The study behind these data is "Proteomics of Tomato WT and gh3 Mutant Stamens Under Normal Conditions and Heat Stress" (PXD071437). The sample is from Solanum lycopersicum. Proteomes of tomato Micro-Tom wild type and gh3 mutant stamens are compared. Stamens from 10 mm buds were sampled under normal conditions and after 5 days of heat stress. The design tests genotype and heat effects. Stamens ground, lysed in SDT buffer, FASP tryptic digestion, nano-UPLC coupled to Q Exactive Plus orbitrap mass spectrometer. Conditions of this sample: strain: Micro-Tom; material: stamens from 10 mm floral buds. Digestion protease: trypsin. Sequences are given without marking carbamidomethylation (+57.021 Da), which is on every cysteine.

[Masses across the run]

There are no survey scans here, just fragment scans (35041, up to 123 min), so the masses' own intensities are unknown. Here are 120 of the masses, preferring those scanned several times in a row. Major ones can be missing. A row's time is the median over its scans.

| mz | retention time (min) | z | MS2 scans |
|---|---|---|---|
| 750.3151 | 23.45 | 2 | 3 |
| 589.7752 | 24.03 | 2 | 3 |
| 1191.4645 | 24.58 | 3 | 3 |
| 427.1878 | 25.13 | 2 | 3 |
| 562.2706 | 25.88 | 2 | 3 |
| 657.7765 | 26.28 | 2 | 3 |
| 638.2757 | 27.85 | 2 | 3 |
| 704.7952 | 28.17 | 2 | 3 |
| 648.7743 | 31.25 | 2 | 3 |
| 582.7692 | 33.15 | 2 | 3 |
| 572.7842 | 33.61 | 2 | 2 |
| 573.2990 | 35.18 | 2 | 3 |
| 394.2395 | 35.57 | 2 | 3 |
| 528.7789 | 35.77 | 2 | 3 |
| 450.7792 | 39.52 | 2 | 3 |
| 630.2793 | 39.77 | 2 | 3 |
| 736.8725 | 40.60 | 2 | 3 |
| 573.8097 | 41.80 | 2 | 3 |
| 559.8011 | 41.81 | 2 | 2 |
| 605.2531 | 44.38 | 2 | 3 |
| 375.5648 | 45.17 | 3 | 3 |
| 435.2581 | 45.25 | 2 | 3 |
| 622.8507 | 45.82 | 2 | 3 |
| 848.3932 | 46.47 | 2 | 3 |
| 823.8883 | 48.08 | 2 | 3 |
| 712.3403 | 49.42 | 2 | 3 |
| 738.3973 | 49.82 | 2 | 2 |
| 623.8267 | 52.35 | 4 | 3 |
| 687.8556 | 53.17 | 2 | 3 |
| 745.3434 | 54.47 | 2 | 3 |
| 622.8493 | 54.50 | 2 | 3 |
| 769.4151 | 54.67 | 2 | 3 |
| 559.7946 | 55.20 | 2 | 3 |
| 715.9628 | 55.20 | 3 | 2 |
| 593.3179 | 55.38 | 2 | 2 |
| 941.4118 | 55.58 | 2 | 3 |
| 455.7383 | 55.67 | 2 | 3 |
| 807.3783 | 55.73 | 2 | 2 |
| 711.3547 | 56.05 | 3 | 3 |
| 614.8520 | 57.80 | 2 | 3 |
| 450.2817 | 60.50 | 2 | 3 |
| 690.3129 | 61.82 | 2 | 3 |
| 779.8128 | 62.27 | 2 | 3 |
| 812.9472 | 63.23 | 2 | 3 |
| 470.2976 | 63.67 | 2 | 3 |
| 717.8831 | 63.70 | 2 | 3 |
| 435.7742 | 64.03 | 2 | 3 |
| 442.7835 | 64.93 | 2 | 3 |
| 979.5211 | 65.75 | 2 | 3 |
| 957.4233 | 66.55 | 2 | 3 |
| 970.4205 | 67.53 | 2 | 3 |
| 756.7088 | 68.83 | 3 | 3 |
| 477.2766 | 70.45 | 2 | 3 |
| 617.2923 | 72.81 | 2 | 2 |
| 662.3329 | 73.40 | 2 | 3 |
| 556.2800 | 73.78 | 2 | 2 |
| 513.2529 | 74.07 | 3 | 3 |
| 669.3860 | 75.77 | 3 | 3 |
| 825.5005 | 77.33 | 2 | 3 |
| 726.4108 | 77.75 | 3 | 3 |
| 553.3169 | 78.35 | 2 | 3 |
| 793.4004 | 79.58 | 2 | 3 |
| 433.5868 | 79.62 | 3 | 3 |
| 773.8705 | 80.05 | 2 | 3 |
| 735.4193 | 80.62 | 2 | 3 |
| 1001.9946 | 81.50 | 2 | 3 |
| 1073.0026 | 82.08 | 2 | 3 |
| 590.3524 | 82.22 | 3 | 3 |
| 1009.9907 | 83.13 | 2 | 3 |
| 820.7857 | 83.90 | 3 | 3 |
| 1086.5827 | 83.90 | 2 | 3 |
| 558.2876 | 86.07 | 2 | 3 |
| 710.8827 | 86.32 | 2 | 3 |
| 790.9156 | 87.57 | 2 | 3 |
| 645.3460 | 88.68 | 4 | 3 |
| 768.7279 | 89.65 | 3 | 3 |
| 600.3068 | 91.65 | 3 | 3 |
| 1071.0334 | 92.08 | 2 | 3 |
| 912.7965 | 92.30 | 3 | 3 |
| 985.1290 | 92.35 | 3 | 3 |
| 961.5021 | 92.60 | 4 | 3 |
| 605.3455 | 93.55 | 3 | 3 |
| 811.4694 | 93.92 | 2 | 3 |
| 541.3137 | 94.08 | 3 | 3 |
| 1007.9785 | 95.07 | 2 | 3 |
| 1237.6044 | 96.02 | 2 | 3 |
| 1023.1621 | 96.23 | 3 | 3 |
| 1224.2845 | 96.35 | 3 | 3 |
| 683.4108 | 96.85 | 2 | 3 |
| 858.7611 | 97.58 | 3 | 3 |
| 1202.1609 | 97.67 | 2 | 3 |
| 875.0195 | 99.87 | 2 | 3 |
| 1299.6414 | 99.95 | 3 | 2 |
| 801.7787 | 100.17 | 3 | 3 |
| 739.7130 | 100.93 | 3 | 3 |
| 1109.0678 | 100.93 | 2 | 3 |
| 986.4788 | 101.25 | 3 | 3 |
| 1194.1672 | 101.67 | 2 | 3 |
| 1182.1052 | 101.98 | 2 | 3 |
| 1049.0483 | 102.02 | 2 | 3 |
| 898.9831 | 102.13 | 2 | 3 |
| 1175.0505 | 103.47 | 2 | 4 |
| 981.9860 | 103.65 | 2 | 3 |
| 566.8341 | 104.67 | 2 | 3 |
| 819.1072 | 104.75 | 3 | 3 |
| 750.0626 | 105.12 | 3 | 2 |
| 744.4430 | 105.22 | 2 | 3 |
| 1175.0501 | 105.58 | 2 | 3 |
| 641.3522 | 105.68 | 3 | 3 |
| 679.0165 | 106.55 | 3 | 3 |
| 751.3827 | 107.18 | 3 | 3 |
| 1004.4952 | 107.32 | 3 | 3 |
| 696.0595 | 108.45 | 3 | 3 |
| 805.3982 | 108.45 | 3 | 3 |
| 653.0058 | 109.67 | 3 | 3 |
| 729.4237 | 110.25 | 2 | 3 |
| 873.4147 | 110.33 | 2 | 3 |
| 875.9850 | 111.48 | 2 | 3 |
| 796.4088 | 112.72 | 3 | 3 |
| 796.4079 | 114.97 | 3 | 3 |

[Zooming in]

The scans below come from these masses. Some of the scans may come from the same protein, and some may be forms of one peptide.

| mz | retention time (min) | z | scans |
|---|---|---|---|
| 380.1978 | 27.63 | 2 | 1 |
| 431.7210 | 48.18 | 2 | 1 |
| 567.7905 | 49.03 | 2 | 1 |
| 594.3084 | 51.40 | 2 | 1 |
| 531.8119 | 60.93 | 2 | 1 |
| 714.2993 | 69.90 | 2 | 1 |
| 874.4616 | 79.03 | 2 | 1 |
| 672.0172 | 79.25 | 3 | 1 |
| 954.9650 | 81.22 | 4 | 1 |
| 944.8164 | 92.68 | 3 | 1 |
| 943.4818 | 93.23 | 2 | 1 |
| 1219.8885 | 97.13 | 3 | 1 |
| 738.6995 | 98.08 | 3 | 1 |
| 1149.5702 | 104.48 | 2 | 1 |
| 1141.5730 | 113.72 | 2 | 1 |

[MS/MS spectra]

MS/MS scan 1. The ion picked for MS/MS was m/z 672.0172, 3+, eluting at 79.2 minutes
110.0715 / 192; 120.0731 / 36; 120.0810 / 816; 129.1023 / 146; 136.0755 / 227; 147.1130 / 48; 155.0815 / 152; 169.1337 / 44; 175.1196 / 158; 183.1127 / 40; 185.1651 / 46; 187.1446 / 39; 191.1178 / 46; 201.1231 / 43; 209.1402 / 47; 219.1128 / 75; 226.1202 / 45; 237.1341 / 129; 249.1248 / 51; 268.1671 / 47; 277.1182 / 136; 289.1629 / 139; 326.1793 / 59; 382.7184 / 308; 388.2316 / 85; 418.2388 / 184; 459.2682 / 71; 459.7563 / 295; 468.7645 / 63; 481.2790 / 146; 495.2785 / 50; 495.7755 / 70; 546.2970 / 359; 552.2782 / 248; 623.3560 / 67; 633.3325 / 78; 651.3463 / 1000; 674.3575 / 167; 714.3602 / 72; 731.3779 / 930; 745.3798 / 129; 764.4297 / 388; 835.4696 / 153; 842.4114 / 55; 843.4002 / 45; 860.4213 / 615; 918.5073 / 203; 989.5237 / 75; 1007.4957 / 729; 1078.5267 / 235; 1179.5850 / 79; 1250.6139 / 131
Annotated peaks: 110.0715 = immonium H, 120.0810 = immonium F, 175.1196 = y1, 183.1127 = int SI-H2O, 191.1178 = int AF-CO, 201.1231 = int SI, 209.1402 = a2, 219.1128 = int AF, 237.1341 = b2, 249.1248 = int FE-CO, 277.1182 = int FE, 289.1629 = y2, 326.1793 = b6^2, 382.7184 = b7^2, 388.2316 = y3, 418.2388 = b8^2, 459.2682 = y4, 459.7563 = b9-H2O^2, 468.7645 = b9^2, 495.2785 = b10-H2O^2, 546.2970 = y5, 552.2782 = b5, 623.3560 = a6, 633.3325 = b6-H2O, 651.3463 = b6, 674.3575 = y6, 714.3602 = y7-NH3, 731.3779 = y7, 764.4297 = b7, 835.4696 = b8, 842.4114 = y8-H2O, 843.4002 = y8-NH3, 860.4213 = y8, 918.5073 = b9-H2O, 1007.4957 = y9, 1078.5267 = y10, 1179.5850 = y11, 1250.6139 = y12
Likeliest peptide: HVSIDVIATAFEGQSAVNR 99%
Source protein: BolA-like protein (LOC101268264, A0A3Q7FNB5)

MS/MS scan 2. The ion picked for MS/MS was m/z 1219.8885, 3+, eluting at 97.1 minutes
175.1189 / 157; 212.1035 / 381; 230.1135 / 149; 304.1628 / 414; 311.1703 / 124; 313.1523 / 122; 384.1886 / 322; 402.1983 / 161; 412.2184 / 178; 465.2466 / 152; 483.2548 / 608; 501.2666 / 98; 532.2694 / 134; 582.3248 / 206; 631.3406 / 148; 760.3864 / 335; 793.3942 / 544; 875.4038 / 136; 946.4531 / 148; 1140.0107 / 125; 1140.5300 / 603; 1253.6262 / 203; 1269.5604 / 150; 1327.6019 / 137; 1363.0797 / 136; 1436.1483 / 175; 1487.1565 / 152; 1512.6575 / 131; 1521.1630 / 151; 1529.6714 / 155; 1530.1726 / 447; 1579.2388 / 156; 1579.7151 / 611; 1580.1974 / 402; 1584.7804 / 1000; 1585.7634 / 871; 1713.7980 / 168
Annotated peaks: 175.1189 = y1, 212.1035 = b3-H2O, 230.1135 = b3, 304.1628 = y2, 384.1886 = b5-H2O, 402.1983 = b5, 483.2548 = b6-H2O, 501.2666 = b6, 532.2694 = y4, 582.3248 = b7-H2O, 631.3406 = y5, 760.3864 = y6, 875.4038 = y7, 946.4531 = y8, 1140.5300 = y10, 1253.6262 = y11, 1521.1630 = y27-NH3^2, 1529.6714 = y27^2, 1530.1726 = y27^2 isotope, 1584.7804 = y14, 1713.7980 = y15
Likeliest peptide: ATGATVVSTFADMEGEETFEPSFLGHADEVVEER 90%
Source protein: T-complex protein 1 subunit alpha (LOC101267060, A0A3Q7EK01)

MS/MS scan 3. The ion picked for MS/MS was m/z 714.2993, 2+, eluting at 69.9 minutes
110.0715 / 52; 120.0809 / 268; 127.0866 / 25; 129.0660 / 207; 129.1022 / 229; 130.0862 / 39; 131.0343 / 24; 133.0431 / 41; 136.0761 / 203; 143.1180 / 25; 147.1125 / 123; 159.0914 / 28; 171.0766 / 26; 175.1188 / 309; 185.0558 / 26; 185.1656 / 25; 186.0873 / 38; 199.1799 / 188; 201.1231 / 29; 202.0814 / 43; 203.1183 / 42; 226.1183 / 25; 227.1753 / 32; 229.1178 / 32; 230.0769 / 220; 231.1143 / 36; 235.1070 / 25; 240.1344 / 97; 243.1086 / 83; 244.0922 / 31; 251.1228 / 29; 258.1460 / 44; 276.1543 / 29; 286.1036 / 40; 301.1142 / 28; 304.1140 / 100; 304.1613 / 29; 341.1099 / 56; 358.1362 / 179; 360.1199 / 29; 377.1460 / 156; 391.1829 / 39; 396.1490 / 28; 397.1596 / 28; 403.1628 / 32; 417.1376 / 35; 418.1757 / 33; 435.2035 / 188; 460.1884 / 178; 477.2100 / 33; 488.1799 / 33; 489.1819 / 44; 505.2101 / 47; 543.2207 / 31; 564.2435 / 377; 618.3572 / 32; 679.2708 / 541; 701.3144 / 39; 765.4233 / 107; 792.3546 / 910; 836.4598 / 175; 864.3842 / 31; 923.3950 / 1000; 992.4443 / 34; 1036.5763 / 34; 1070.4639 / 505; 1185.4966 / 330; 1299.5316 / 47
Annotated peaks: 120.0809 = immonium F, 129.0660 = b2, 175.1188 = y1, 186.0873 = int AN, 201.1231 = int LD-CO, 202.0814 = int ND-CO, 229.1178 = int LD, 230.0769 = int ND, 243.1086 = b3, 301.1142 = int AND, 304.1613 = y2, 341.1099 = b4-NH3, 358.1362 = b4, 377.1460 = int NDF, 418.1757 = y3-NH3, 435.2035 = y3, 488.1799 = b5-NH3, 564.2435 = y4, 679.2708 = y5, 792.3546 = y6, 923.3950 = y7, 1070.4639 = y8, 1185.4966 = y9, 1299.5316 = y10
Likeliest peptide: GANDFMLDEMER 99%
Source protein: T-complex protein 1 subunit alpha (LOC101267060, A0A3Q7EK01)
Probable co-eluting peptide: ETCSIAFSISGVR, charge 2, m/z 713.85; its peaks: 618.3572 = y6, 765.4233 = y7, 836.4598 = y8, 1036.5763 = y10

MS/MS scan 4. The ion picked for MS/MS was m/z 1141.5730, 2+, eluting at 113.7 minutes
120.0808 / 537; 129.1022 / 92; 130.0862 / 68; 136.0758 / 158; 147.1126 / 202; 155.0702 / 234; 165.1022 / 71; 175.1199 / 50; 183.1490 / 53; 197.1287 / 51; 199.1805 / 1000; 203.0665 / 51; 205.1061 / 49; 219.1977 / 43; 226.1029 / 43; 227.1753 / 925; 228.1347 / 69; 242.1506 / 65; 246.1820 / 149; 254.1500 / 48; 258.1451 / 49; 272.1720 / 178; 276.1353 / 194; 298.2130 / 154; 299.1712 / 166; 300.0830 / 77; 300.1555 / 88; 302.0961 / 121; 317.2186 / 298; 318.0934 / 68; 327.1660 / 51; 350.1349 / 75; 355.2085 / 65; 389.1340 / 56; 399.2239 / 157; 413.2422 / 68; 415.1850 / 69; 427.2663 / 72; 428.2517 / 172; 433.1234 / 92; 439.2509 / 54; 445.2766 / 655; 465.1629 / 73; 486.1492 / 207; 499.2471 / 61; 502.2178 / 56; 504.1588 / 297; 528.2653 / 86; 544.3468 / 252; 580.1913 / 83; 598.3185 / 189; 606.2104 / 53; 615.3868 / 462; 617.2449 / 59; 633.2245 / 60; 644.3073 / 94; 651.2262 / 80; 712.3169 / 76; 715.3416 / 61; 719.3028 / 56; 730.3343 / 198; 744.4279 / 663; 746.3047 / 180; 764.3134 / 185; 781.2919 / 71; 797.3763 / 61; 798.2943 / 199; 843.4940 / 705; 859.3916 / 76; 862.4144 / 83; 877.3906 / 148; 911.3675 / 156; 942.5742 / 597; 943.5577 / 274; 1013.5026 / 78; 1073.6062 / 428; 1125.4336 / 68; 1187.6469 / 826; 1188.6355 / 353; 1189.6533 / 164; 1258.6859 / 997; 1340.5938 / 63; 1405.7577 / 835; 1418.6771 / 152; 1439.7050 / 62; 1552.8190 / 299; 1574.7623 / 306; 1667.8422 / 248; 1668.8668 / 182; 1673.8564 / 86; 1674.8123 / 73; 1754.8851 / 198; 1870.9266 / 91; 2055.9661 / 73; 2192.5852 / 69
Annotated peaks: 120.0808 = immonium F, 129.1022 = y1-H2O, 130.0862 = y1-NH3, 147.1126 = y1, 199.1805 = a2, 203.0665 = int DS, 227.1753 = b2, 228.1347 = int VQ, 246.1820 = y2, 298.2130 = b3, 299.1712 = int AVQ, 300.0830 = int DDS-H2O, 300.1555 = int IAD, 317.2186 = y3, 318.0934 = int DDS, 350.1349 = int SDF, 389.1340 = int ADDS, 399.2239 = int VVEA, 413.2422 = b4, 415.1850 = int IADD, 427.2663 = y4-H2O, 428.2517 = y4-NH3, 433.1234 = int DDSD, 445.2766 = y4, 465.1629 = int DSDF, 528.2653 = b5, 544.3468 = y5, 615.3868 = y6, 712.3169 = b7-H2O, 730.3343 = b7, 744.4279 = y7, 843.4940 = y8, 859.3916 = b8-H2O, 877.3906 = b8, 942.5742 = y9, 1073.6062 = y10, 1187.6469 = y11, 1258.6859 = y12, 1340.5938 = b12, 1405.7577 = y13, 1552.8190 = y14, 1667.8422 = y15, 1754.8851 = y16, 2055.9661 = y19
Likeliest peptide: LIADDSDFFANMVVEAVQAVK 99%
Source protein: T-complex protein 1 subunit alpha (LOC101267060, A0A3Q7EK01)

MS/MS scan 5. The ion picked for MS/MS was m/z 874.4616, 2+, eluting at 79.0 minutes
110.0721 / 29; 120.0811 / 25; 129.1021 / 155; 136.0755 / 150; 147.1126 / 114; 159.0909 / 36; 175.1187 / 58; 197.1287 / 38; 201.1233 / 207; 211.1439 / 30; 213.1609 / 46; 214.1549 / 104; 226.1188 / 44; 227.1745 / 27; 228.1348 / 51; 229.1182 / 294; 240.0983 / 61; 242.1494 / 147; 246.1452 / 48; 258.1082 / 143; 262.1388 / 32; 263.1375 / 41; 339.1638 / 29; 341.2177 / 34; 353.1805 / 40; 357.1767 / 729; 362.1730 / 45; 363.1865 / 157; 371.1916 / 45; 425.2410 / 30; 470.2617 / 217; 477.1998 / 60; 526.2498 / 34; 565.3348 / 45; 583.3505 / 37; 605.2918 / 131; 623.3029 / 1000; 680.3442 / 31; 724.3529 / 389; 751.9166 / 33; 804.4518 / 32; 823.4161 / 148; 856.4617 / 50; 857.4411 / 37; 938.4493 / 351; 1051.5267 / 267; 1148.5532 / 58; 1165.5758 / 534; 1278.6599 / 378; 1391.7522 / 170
Annotated peaks: 129.1021 = y1-H2O, 136.0755 = immonium Y, 147.1126 = y1, 201.1233 = a2, 214.1549 = int QL-CO, 227.1745 = int LL, 228.1348 = int LN, 229.1182 = b2, 240.0983 = int EQ-H2O, 242.1494 = int QL, 258.1082 = int EQ, 262.1388 = y2, 339.1638 = b3-H2O, 341.2177 = int LLN, 353.1805 = int EQL-H2O, 357.1767 = b3, 362.1730 = int TPY, 363.1865 = y3, 371.1916 = int EQL, 470.2617 = b4, 477.1998 = int PYTD, 526.2498 = y4, 565.3348 = b5-H2O, 583.3505 = b5, 605.2918 = y5-H2O, 623.3029 = y5, 724.3529 = y6, 823.4161 = y7, 938.4493 = y8, 1051.5267 = y9, 1148.5532 = y10-NH3, 1165.5758 = y10, 1278.6599 = y11, 1391.7522 = y12
Likeliest peptide: VEQLLNLDVTPYTDK 99%
Source protein: Glutamine synthetase (GS2, A0A3Q7EI59)

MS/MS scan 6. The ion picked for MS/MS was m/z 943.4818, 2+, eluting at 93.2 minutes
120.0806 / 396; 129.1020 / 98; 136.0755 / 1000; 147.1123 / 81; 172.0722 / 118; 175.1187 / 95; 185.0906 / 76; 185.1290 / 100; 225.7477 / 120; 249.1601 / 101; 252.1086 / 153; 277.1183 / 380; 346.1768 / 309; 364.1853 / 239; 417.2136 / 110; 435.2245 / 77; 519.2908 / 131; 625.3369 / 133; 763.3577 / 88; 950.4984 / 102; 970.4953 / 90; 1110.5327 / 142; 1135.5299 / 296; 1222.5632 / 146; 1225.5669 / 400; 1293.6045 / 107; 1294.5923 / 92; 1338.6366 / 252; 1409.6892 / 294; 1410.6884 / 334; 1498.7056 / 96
Annotated peaks: none
Likeliest peptide: unknown

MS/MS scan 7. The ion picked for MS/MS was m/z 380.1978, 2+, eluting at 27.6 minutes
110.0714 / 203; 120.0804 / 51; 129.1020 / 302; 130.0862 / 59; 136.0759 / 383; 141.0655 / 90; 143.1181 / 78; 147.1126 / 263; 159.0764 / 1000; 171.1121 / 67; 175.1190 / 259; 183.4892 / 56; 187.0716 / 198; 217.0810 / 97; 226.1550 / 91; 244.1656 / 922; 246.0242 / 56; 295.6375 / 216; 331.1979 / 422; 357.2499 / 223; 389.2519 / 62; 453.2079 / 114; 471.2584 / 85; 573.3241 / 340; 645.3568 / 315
Annotated peaks: 129.1020 = y1-H2O, 130.0862 = y1-NH3, 147.1126 = y1, 159.0764 = a2, 187.0716 = b2, 217.0810 = int SE, 226.1550 = y2-H2O, 244.1656 = y2, 357.2499 = y3, 573.3241 = y5
Likeliest peptide: DASELPK 75% / anything else 25%
Source protein: Glutamine synthetase (GS2, A0A3Q7EI59), if the peptide is right

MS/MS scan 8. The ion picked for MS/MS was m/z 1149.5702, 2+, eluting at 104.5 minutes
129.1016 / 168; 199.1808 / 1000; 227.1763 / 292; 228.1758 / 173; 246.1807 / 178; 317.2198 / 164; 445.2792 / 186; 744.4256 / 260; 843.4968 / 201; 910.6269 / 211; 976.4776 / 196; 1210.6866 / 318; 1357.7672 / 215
Against scan 4, this peptide measures about 15.99 Da heavier. Shared peaks include scan 4's b2, y2, y3, y4, y7 and y8.
Annotated peaks: 129.1016 = y1-H2O, 199.1808 = a2, 227.1763 = b2, 246.1807 = y2, 317.2198 = y3, 445.2792 = y4, 744.4256 = y7, 843.4968 = y8, 1210.6866 = y12-CH4SO
Likeliest peptide: LIADDSDFFANM[Oxidation]VVEAVQAVK 90%
Source protein: T-complex protein 1 subunit alpha (LOC101267060, A0A3Q7EK01)

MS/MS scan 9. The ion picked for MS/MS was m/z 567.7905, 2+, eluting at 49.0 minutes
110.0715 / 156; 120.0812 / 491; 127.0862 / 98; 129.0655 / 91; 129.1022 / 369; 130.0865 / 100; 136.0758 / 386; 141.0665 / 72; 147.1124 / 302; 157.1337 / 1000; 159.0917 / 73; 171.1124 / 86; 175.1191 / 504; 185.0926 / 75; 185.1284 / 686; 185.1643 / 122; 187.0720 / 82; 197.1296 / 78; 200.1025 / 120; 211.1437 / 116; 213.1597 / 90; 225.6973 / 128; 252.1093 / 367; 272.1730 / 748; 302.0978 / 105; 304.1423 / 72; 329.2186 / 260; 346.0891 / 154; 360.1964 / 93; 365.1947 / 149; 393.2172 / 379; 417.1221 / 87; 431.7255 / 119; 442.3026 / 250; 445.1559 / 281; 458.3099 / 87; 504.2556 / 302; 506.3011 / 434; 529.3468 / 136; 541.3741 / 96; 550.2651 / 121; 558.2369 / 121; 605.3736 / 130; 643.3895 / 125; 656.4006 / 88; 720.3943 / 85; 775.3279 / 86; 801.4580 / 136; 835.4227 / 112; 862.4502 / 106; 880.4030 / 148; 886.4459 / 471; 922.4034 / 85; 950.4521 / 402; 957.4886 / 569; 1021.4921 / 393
Annotated peaks: 129.1022 = y1-H2O, 130.0865 = y1-NH3, 147.1124 = y1, 157.1337 = a2, 185.1284 = b2, 302.0978 = int ADD, 329.2186 = y3-CH4SO, 346.0891 = int DDD, 360.1964 = int VIM[Oxidation], 393.2172 = y3, 417.1221 = int ADDD, 442.3026 = y4-CH4SO, 445.1559 = int DDDV, 506.3011 = y4, 541.3741 = y5-CH4SO, 605.3736 = y5, 656.4006 = y6-CH4SO, 720.3943 = y6, 835.4227 = y7, 950.4521 = y8, 957.4886 = y9-CH4SO, 1021.4921 = y9
Likeliest peptide: IADDDVIM[Oxidation]VK 99%
Source protein: T-complex protein 1 subunit alpha (LOC101267060, A0A3Q7EK01)

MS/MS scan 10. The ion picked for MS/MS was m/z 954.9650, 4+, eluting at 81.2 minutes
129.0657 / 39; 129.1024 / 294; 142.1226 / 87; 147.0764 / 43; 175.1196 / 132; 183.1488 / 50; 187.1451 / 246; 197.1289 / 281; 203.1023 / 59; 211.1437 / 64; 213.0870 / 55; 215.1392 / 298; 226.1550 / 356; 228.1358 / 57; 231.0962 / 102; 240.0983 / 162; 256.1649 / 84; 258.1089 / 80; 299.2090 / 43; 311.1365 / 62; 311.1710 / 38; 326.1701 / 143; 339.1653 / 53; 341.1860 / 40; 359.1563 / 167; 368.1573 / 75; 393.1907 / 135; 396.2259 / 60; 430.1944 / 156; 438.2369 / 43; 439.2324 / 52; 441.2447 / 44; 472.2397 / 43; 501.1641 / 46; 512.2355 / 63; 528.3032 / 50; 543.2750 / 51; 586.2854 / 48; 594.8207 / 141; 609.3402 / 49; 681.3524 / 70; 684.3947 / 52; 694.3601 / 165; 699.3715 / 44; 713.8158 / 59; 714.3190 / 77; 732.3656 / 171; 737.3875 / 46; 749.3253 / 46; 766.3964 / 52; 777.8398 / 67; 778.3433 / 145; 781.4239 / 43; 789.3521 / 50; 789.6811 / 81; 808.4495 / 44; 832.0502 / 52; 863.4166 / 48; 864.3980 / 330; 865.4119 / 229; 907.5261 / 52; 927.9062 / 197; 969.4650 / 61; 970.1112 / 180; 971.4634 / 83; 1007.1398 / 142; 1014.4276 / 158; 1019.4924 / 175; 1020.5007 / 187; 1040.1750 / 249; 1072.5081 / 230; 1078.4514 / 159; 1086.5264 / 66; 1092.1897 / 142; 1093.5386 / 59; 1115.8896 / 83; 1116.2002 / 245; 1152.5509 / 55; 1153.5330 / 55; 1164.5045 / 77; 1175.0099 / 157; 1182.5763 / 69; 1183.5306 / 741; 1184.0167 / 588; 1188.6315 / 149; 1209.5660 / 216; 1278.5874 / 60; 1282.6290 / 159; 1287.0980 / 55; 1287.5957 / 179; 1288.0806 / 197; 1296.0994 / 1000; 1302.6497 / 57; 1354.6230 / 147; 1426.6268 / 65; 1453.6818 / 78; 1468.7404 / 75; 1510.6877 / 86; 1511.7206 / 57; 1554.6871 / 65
Annotated peaks: 129.0657 = int AG, 175.1196 = y1, 183.1488 = int PI-CO, 187.1451 = a2, 197.1289 = b2-H2O, 203.1023 = int TE-CO, 211.1437 = int PI, 213.0870 = int DP, 215.1392 = b2, 226.1550 = int PK, 228.1358 = int AGV, 231.0962 = int TE, 240.0983 = int EQ-H2O, 256.1649 = int GVV, 258.1089 = int EQ, 326.1701 = b3-H2O, 339.1653 = y6-NH3^2, 359.1563 = int TEQ, 393.1907 = y3, 430.1944 = int TEQA, 438.2369 = int DPKP, 472.2397 = b4, 512.2355 = int PIEGD, 543.2750 = b5, 681.3524 = b7-H2O, 694.3601 = y6, 699.3715 = b7, 713.8158 = y12^2, 714.3190 = y12^2 isotope, 749.3253 = y13^2, 777.8398 = y14^2, 781.4239 = b8-NH3, 789.3521 = y21^3, 789.6811 = y21^3 isotope, 832.0502 = y22^3, 864.3980 = y23^3, 927.9062 = y16^2, 971.4634 = y8, 1007.1398 = y27^3, 1040.1750 = y28^3, 1072.5081 = y9, 1078.4514 = y19^2, 1092.1897 = y30^3, 1115.8896 = y31^3, 1175.0099 = y21-NH3^2, 1183.5306 = y21^2, 1209.5660 = y10, 1287.0980 = y23-H2O^2, 1287.5957 = y23-NH3^2, 1296.0994 = y23^2, 1426.6268 = y12, 1453.6818 = y26^2, 1554.6871 = y14
Likeliest peptide: ITEQAGVVLSLDPKPIEGDWNGAGCHTNYSTLSMR 99%
Source protein: Glutamine synthetase (GS2, A0A3Q7EI59)

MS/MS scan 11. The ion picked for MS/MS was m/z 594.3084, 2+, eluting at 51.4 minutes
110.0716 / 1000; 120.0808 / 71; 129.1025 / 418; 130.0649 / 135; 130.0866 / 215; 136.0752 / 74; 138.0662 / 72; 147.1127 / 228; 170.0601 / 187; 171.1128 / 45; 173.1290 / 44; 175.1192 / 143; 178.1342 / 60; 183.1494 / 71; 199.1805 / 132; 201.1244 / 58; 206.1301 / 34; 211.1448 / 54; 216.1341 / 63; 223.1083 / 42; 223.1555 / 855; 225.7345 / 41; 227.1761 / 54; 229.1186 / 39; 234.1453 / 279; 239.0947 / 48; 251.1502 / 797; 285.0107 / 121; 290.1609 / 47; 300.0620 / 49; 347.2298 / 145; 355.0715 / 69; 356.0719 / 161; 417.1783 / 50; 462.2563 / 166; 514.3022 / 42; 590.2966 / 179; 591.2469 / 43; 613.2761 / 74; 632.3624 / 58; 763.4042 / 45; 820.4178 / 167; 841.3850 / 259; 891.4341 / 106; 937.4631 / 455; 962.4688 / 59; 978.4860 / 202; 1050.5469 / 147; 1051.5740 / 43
Annotated peaks: 110.0716 = immonium H, 129.1025 = y1-H2O, 130.0866 = y1-NH3, 147.1127 = y1, 171.1128 = int GL, 173.1290 = int LS-CO, 201.1244 = int LS, 216.1341 = y2-H2O, 223.1555 = a2, 229.1186 = int LD, 234.1453 = y2, 251.1502 = b2, 347.2298 = y3, 417.1783 = int MGLD, 462.2563 = y4, 613.2761 = b6, 632.3624 = y6, 763.4042 = y7, 841.3850 = b8, 937.4631 = y9, 1050.5469 = y10
Likeliest peptide: HLSSMGLDLSK 99%
Source protein: T-complex protein 1 subunit alpha (LOC101267060, A0A3Q7EK01)

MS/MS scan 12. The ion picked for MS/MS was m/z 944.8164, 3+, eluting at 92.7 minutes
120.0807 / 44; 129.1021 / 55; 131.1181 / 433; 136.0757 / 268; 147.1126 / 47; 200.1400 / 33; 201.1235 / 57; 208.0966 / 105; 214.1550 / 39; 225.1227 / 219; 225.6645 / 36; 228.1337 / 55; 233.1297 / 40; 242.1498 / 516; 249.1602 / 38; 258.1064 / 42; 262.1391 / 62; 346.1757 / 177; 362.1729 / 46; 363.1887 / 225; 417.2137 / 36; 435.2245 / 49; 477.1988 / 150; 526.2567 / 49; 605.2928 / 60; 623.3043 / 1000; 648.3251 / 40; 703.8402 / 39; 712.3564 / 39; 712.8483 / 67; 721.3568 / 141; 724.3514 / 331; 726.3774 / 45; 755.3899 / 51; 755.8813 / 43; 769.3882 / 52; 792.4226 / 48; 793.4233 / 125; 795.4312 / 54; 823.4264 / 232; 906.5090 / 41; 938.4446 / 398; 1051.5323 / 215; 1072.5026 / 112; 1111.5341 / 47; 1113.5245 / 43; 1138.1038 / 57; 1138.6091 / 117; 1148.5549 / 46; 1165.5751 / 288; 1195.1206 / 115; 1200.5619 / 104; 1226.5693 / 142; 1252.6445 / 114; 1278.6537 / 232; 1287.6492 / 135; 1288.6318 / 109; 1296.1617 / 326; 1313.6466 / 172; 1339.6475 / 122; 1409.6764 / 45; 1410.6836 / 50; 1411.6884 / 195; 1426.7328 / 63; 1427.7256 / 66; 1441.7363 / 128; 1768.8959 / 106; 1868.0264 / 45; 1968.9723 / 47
Compared with scan 5, the neutral mass is about 1084.52 Da heavier. Recurring here: scan 5's y4, y5, y6, y7, y8, y9, y10 and y11. Moved by the same mass: that scan's b2 to 1313.6466 (b12 here).
Annotated peaks: 129.1021 = y1-H2O, 136.0757 = immonium Y, 147.1126 = y1, 200.1400 = int LN-CO, 201.1235 = int TV, 214.1550 = a2, 225.1227 = b2-NH3, 228.1337 = int LN, 242.1498 = b2, 258.1064 = int EQ, 262.1391 = y2, 362.1729 = int TPY, 363.1887 = y3, 477.1988 = int PYTD, 526.2567 = y4, 605.2928 = y5-H2O, 623.3043 = y5, 648.3251 = b12-H2O^2, 712.3564 = b13-H2O^2, 712.8483 = b13-NH3^2, 721.3568 = b13^2, 724.3514 = y6, 769.3882 = b14-NH3^2, 823.4264 = y7, 938.4446 = y8, 1051.5323 = y9, 1138.1038 = y20^2, 1138.6091 = y20^2 isotope, 1148.5549 = y10-NH3, 1165.5751 = y10, 1195.1206 = y21^2, 1252.6445 = y22^2, 1278.6537 = y11, 1287.6492 = y23-NH3^2, 1296.1617 = y23^2, 1313.6466 = b12
Likeliest peptide: LQSDNGTVNRVEQLLNLDVTPYTDK 99%
Source protein: Glutamine synthetase (GS2, A0A3Q7EI59)

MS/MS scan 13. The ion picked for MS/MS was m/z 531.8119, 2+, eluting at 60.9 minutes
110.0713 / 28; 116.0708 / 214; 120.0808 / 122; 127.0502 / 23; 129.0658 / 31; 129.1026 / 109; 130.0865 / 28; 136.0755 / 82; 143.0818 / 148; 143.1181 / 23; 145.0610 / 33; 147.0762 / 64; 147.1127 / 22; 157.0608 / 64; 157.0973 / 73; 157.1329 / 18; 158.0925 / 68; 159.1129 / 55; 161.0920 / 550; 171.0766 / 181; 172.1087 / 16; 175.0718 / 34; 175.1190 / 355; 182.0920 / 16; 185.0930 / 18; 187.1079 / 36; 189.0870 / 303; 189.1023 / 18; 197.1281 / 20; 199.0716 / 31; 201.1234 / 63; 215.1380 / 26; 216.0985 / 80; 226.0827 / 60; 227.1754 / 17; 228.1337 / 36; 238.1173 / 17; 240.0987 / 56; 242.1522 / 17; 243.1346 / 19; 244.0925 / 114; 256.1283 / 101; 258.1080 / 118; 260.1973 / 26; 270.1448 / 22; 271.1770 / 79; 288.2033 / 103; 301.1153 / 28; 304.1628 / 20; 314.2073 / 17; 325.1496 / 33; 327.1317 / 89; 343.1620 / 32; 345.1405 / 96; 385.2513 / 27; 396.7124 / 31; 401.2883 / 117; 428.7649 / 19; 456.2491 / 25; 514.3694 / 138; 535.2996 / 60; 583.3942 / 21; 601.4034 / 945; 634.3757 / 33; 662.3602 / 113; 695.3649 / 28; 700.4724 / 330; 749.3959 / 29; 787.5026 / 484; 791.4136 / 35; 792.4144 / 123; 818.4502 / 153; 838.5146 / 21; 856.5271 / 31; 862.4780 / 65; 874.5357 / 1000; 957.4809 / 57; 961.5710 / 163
Annotated peaks: 147.0762 = int SS-CO, 157.0608 = int SS-H2O, 158.0925 = y1-NH3, 159.1129 = int SV-CO, 161.0920 = a2, 171.0766 = b2-H2O, 175.0718 = int SS, 175.1190 = y1, 187.1079 = int SV, 189.0870 = b2, 201.1234 = int SL, 227.1754 = int LI, 258.1080 = b3-H2O, 271.1770 = y2-NH3, 288.2033 = y2, 314.2073 = int SLI, 345.1405 = b4-H2O, 385.2513 = y7-H2O^2, 401.2883 = y3, 428.7649 = y8-H2O^2, 514.3694 = y4, 583.3942 = y5-H2O, 601.4034 = y5, 700.4724 = y6, 787.5026 = y7, 856.5271 = y8-H2O, 874.5357 = y8, 961.5710 = y9
Likeliest peptide: TSSSVSLILR 99%
Source protein: T-complex protein 1 subunit alpha (LOC101267060, A0A3Q7EK01)

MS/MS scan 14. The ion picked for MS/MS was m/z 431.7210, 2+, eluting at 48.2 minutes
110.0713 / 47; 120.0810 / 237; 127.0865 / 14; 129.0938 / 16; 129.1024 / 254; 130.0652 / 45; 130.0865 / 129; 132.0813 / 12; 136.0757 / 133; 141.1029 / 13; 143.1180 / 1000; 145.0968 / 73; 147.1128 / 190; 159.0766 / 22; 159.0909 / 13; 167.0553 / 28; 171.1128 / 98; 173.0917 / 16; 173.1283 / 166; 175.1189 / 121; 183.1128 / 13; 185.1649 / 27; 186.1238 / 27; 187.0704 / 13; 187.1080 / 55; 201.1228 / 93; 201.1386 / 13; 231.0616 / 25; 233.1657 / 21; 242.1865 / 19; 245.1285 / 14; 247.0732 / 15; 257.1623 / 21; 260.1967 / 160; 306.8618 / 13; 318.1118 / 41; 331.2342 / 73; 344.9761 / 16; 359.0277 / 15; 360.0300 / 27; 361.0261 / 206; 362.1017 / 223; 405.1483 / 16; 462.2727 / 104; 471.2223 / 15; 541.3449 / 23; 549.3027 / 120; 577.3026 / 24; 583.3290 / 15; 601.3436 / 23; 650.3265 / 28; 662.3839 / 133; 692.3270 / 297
Annotated peaks: 129.1024 = y1-H2O, 130.0865 = y1-NH3, 143.1180 = a2, 147.1128 = y1, 171.1128 = b2, 231.0616 = int DD, 242.1865 = y2-H2O, 247.0732 = int DM, 260.1967 = y2, 318.1118 = int DMA, 331.2342 = y3, 362.1017 = int DDM, 462.2727 = y4, 577.3026 = y5, 692.3270 = y6
Likeliest peptide: GIDDMALK 99%
Source protein: T-complex protein 1 subunit alpha (LOC101267060, A0A3Q7EK01)

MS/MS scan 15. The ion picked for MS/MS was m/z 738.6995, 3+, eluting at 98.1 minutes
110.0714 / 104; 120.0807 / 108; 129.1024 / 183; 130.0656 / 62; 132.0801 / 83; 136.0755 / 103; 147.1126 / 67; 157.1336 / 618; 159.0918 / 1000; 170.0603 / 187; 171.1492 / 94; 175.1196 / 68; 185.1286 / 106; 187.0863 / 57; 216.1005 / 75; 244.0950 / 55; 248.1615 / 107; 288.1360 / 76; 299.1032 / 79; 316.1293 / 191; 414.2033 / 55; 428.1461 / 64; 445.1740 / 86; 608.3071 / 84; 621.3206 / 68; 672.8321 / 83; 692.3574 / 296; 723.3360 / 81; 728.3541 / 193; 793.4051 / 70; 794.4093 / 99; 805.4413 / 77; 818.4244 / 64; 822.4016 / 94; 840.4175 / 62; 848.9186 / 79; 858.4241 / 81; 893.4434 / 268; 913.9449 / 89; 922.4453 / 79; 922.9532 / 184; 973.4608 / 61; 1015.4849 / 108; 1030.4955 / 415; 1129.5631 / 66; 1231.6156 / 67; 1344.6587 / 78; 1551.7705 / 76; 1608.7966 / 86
Annotated peaks: 110.0714 = immonium H, 129.1024 = y1-H2O, 147.1126 = y1, 157.1336 = a2, 159.0918 = immonium W, 185.1286 = b2, 244.0950 = int DQ, 248.1615 = y2, 288.1360 = int WE-CO, 316.1293 = int WE, 445.1740 = int WEE, 608.3071 = y5, 672.8321 = y12^2, 723.3360 = y6, 728.3541 = y13-NH3^2, 793.4051 = y14^2, 822.4016 = y7, 848.9186 = y15-H2O^2, 893.4434 = y8, 922.4453 = y16^2, 1015.4849 = y17^2, 1030.4955 = y9, 1129.5631 = y10, 1344.6587 = y12
Likeliest peptide: AIWEELQNTVHAVDQMTTK 99%
Source protein: BolA-like protein (LOC101268264, A0A3Q7FNB5)

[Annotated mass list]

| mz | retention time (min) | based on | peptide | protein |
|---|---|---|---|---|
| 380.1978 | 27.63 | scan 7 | DASELPK (uncertain) | GS2, if the peptide is right |
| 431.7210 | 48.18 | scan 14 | GIDDMALK | T-complex protein 1 subunit alpha (A0A3Q7EK01) |
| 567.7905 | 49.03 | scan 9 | IADDDVIM[Oxidation]VK | T-complex protein 1 subunit alpha (A0A3Q7EK01) |
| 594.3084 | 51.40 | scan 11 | HLSSMGLDLSK | T-complex protein 1 subunit alpha (A0A3Q7EK01) |
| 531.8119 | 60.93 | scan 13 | TSSSVSLILR | T-complex protein 1 subunit alpha (A0A3Q7EK01) |
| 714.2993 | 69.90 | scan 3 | GANDFMLDEMER | T-complex protein 1 subunit alpha (A0A3Q7EK01) |
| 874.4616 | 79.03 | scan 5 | VEQLLNLDVTPYTDK | GS2 |
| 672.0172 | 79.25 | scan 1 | HVSIDVIATAFEGQSAVNR | BolA-like protein (A0A3Q7FNB5) |
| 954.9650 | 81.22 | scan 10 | ITEQAGVVLSLDPKPIEGDWNGAGCHTNYSTLSMR | GS2 |
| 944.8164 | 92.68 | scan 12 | LQSDNGTVNRVEQLLNLDVTPYTDK | GS2 |
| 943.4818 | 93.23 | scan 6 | unassigned | - |
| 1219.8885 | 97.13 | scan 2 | ATGATVVSTFADMEGEETFEPSFLGHADEVVEER | T-complex protein 1 subunit alpha (A0A3Q7EK01) |
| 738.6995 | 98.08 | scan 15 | AIWEELQNTVHAVDQMTTK | BolA-like protein (A0A3Q7FNB5) |
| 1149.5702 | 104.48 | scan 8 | LIADDSDFFANM[Oxidation]VVEAVQAVK | T-complex protein 1 subunit alpha (A0A3Q7EK01) |
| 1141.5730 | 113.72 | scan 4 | LIADDSDFFANMVVEAVQAVK | T-complex protein 1 subunit alpha (A0A3Q7EK01) |

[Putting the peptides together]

- Scans 1 and 15: 2 peptides of BolA-like protein (LOC101268264, A0A3Q7FNB5). These scans cover residues 108-126 and 133-151 of its 160 residues.
- Scans 2, 3, 4, 8, 9, 11, 13 and 14: 7 peptides of T-complex protein 1 subunit alpha (LOC101267060, A0A3Q7EK01). These scans cover residues 163-183, 294-301, 325-368, 372-393 and 485-495 of its 545 residues.
- Scans 5, 10 and 12: 3 peptides of Glutamine synthetase (GS2, A0A3Q7EI59). These scans cover residues 54-78 and 284-318 of its 432 residues. Scan 7 may belong here too.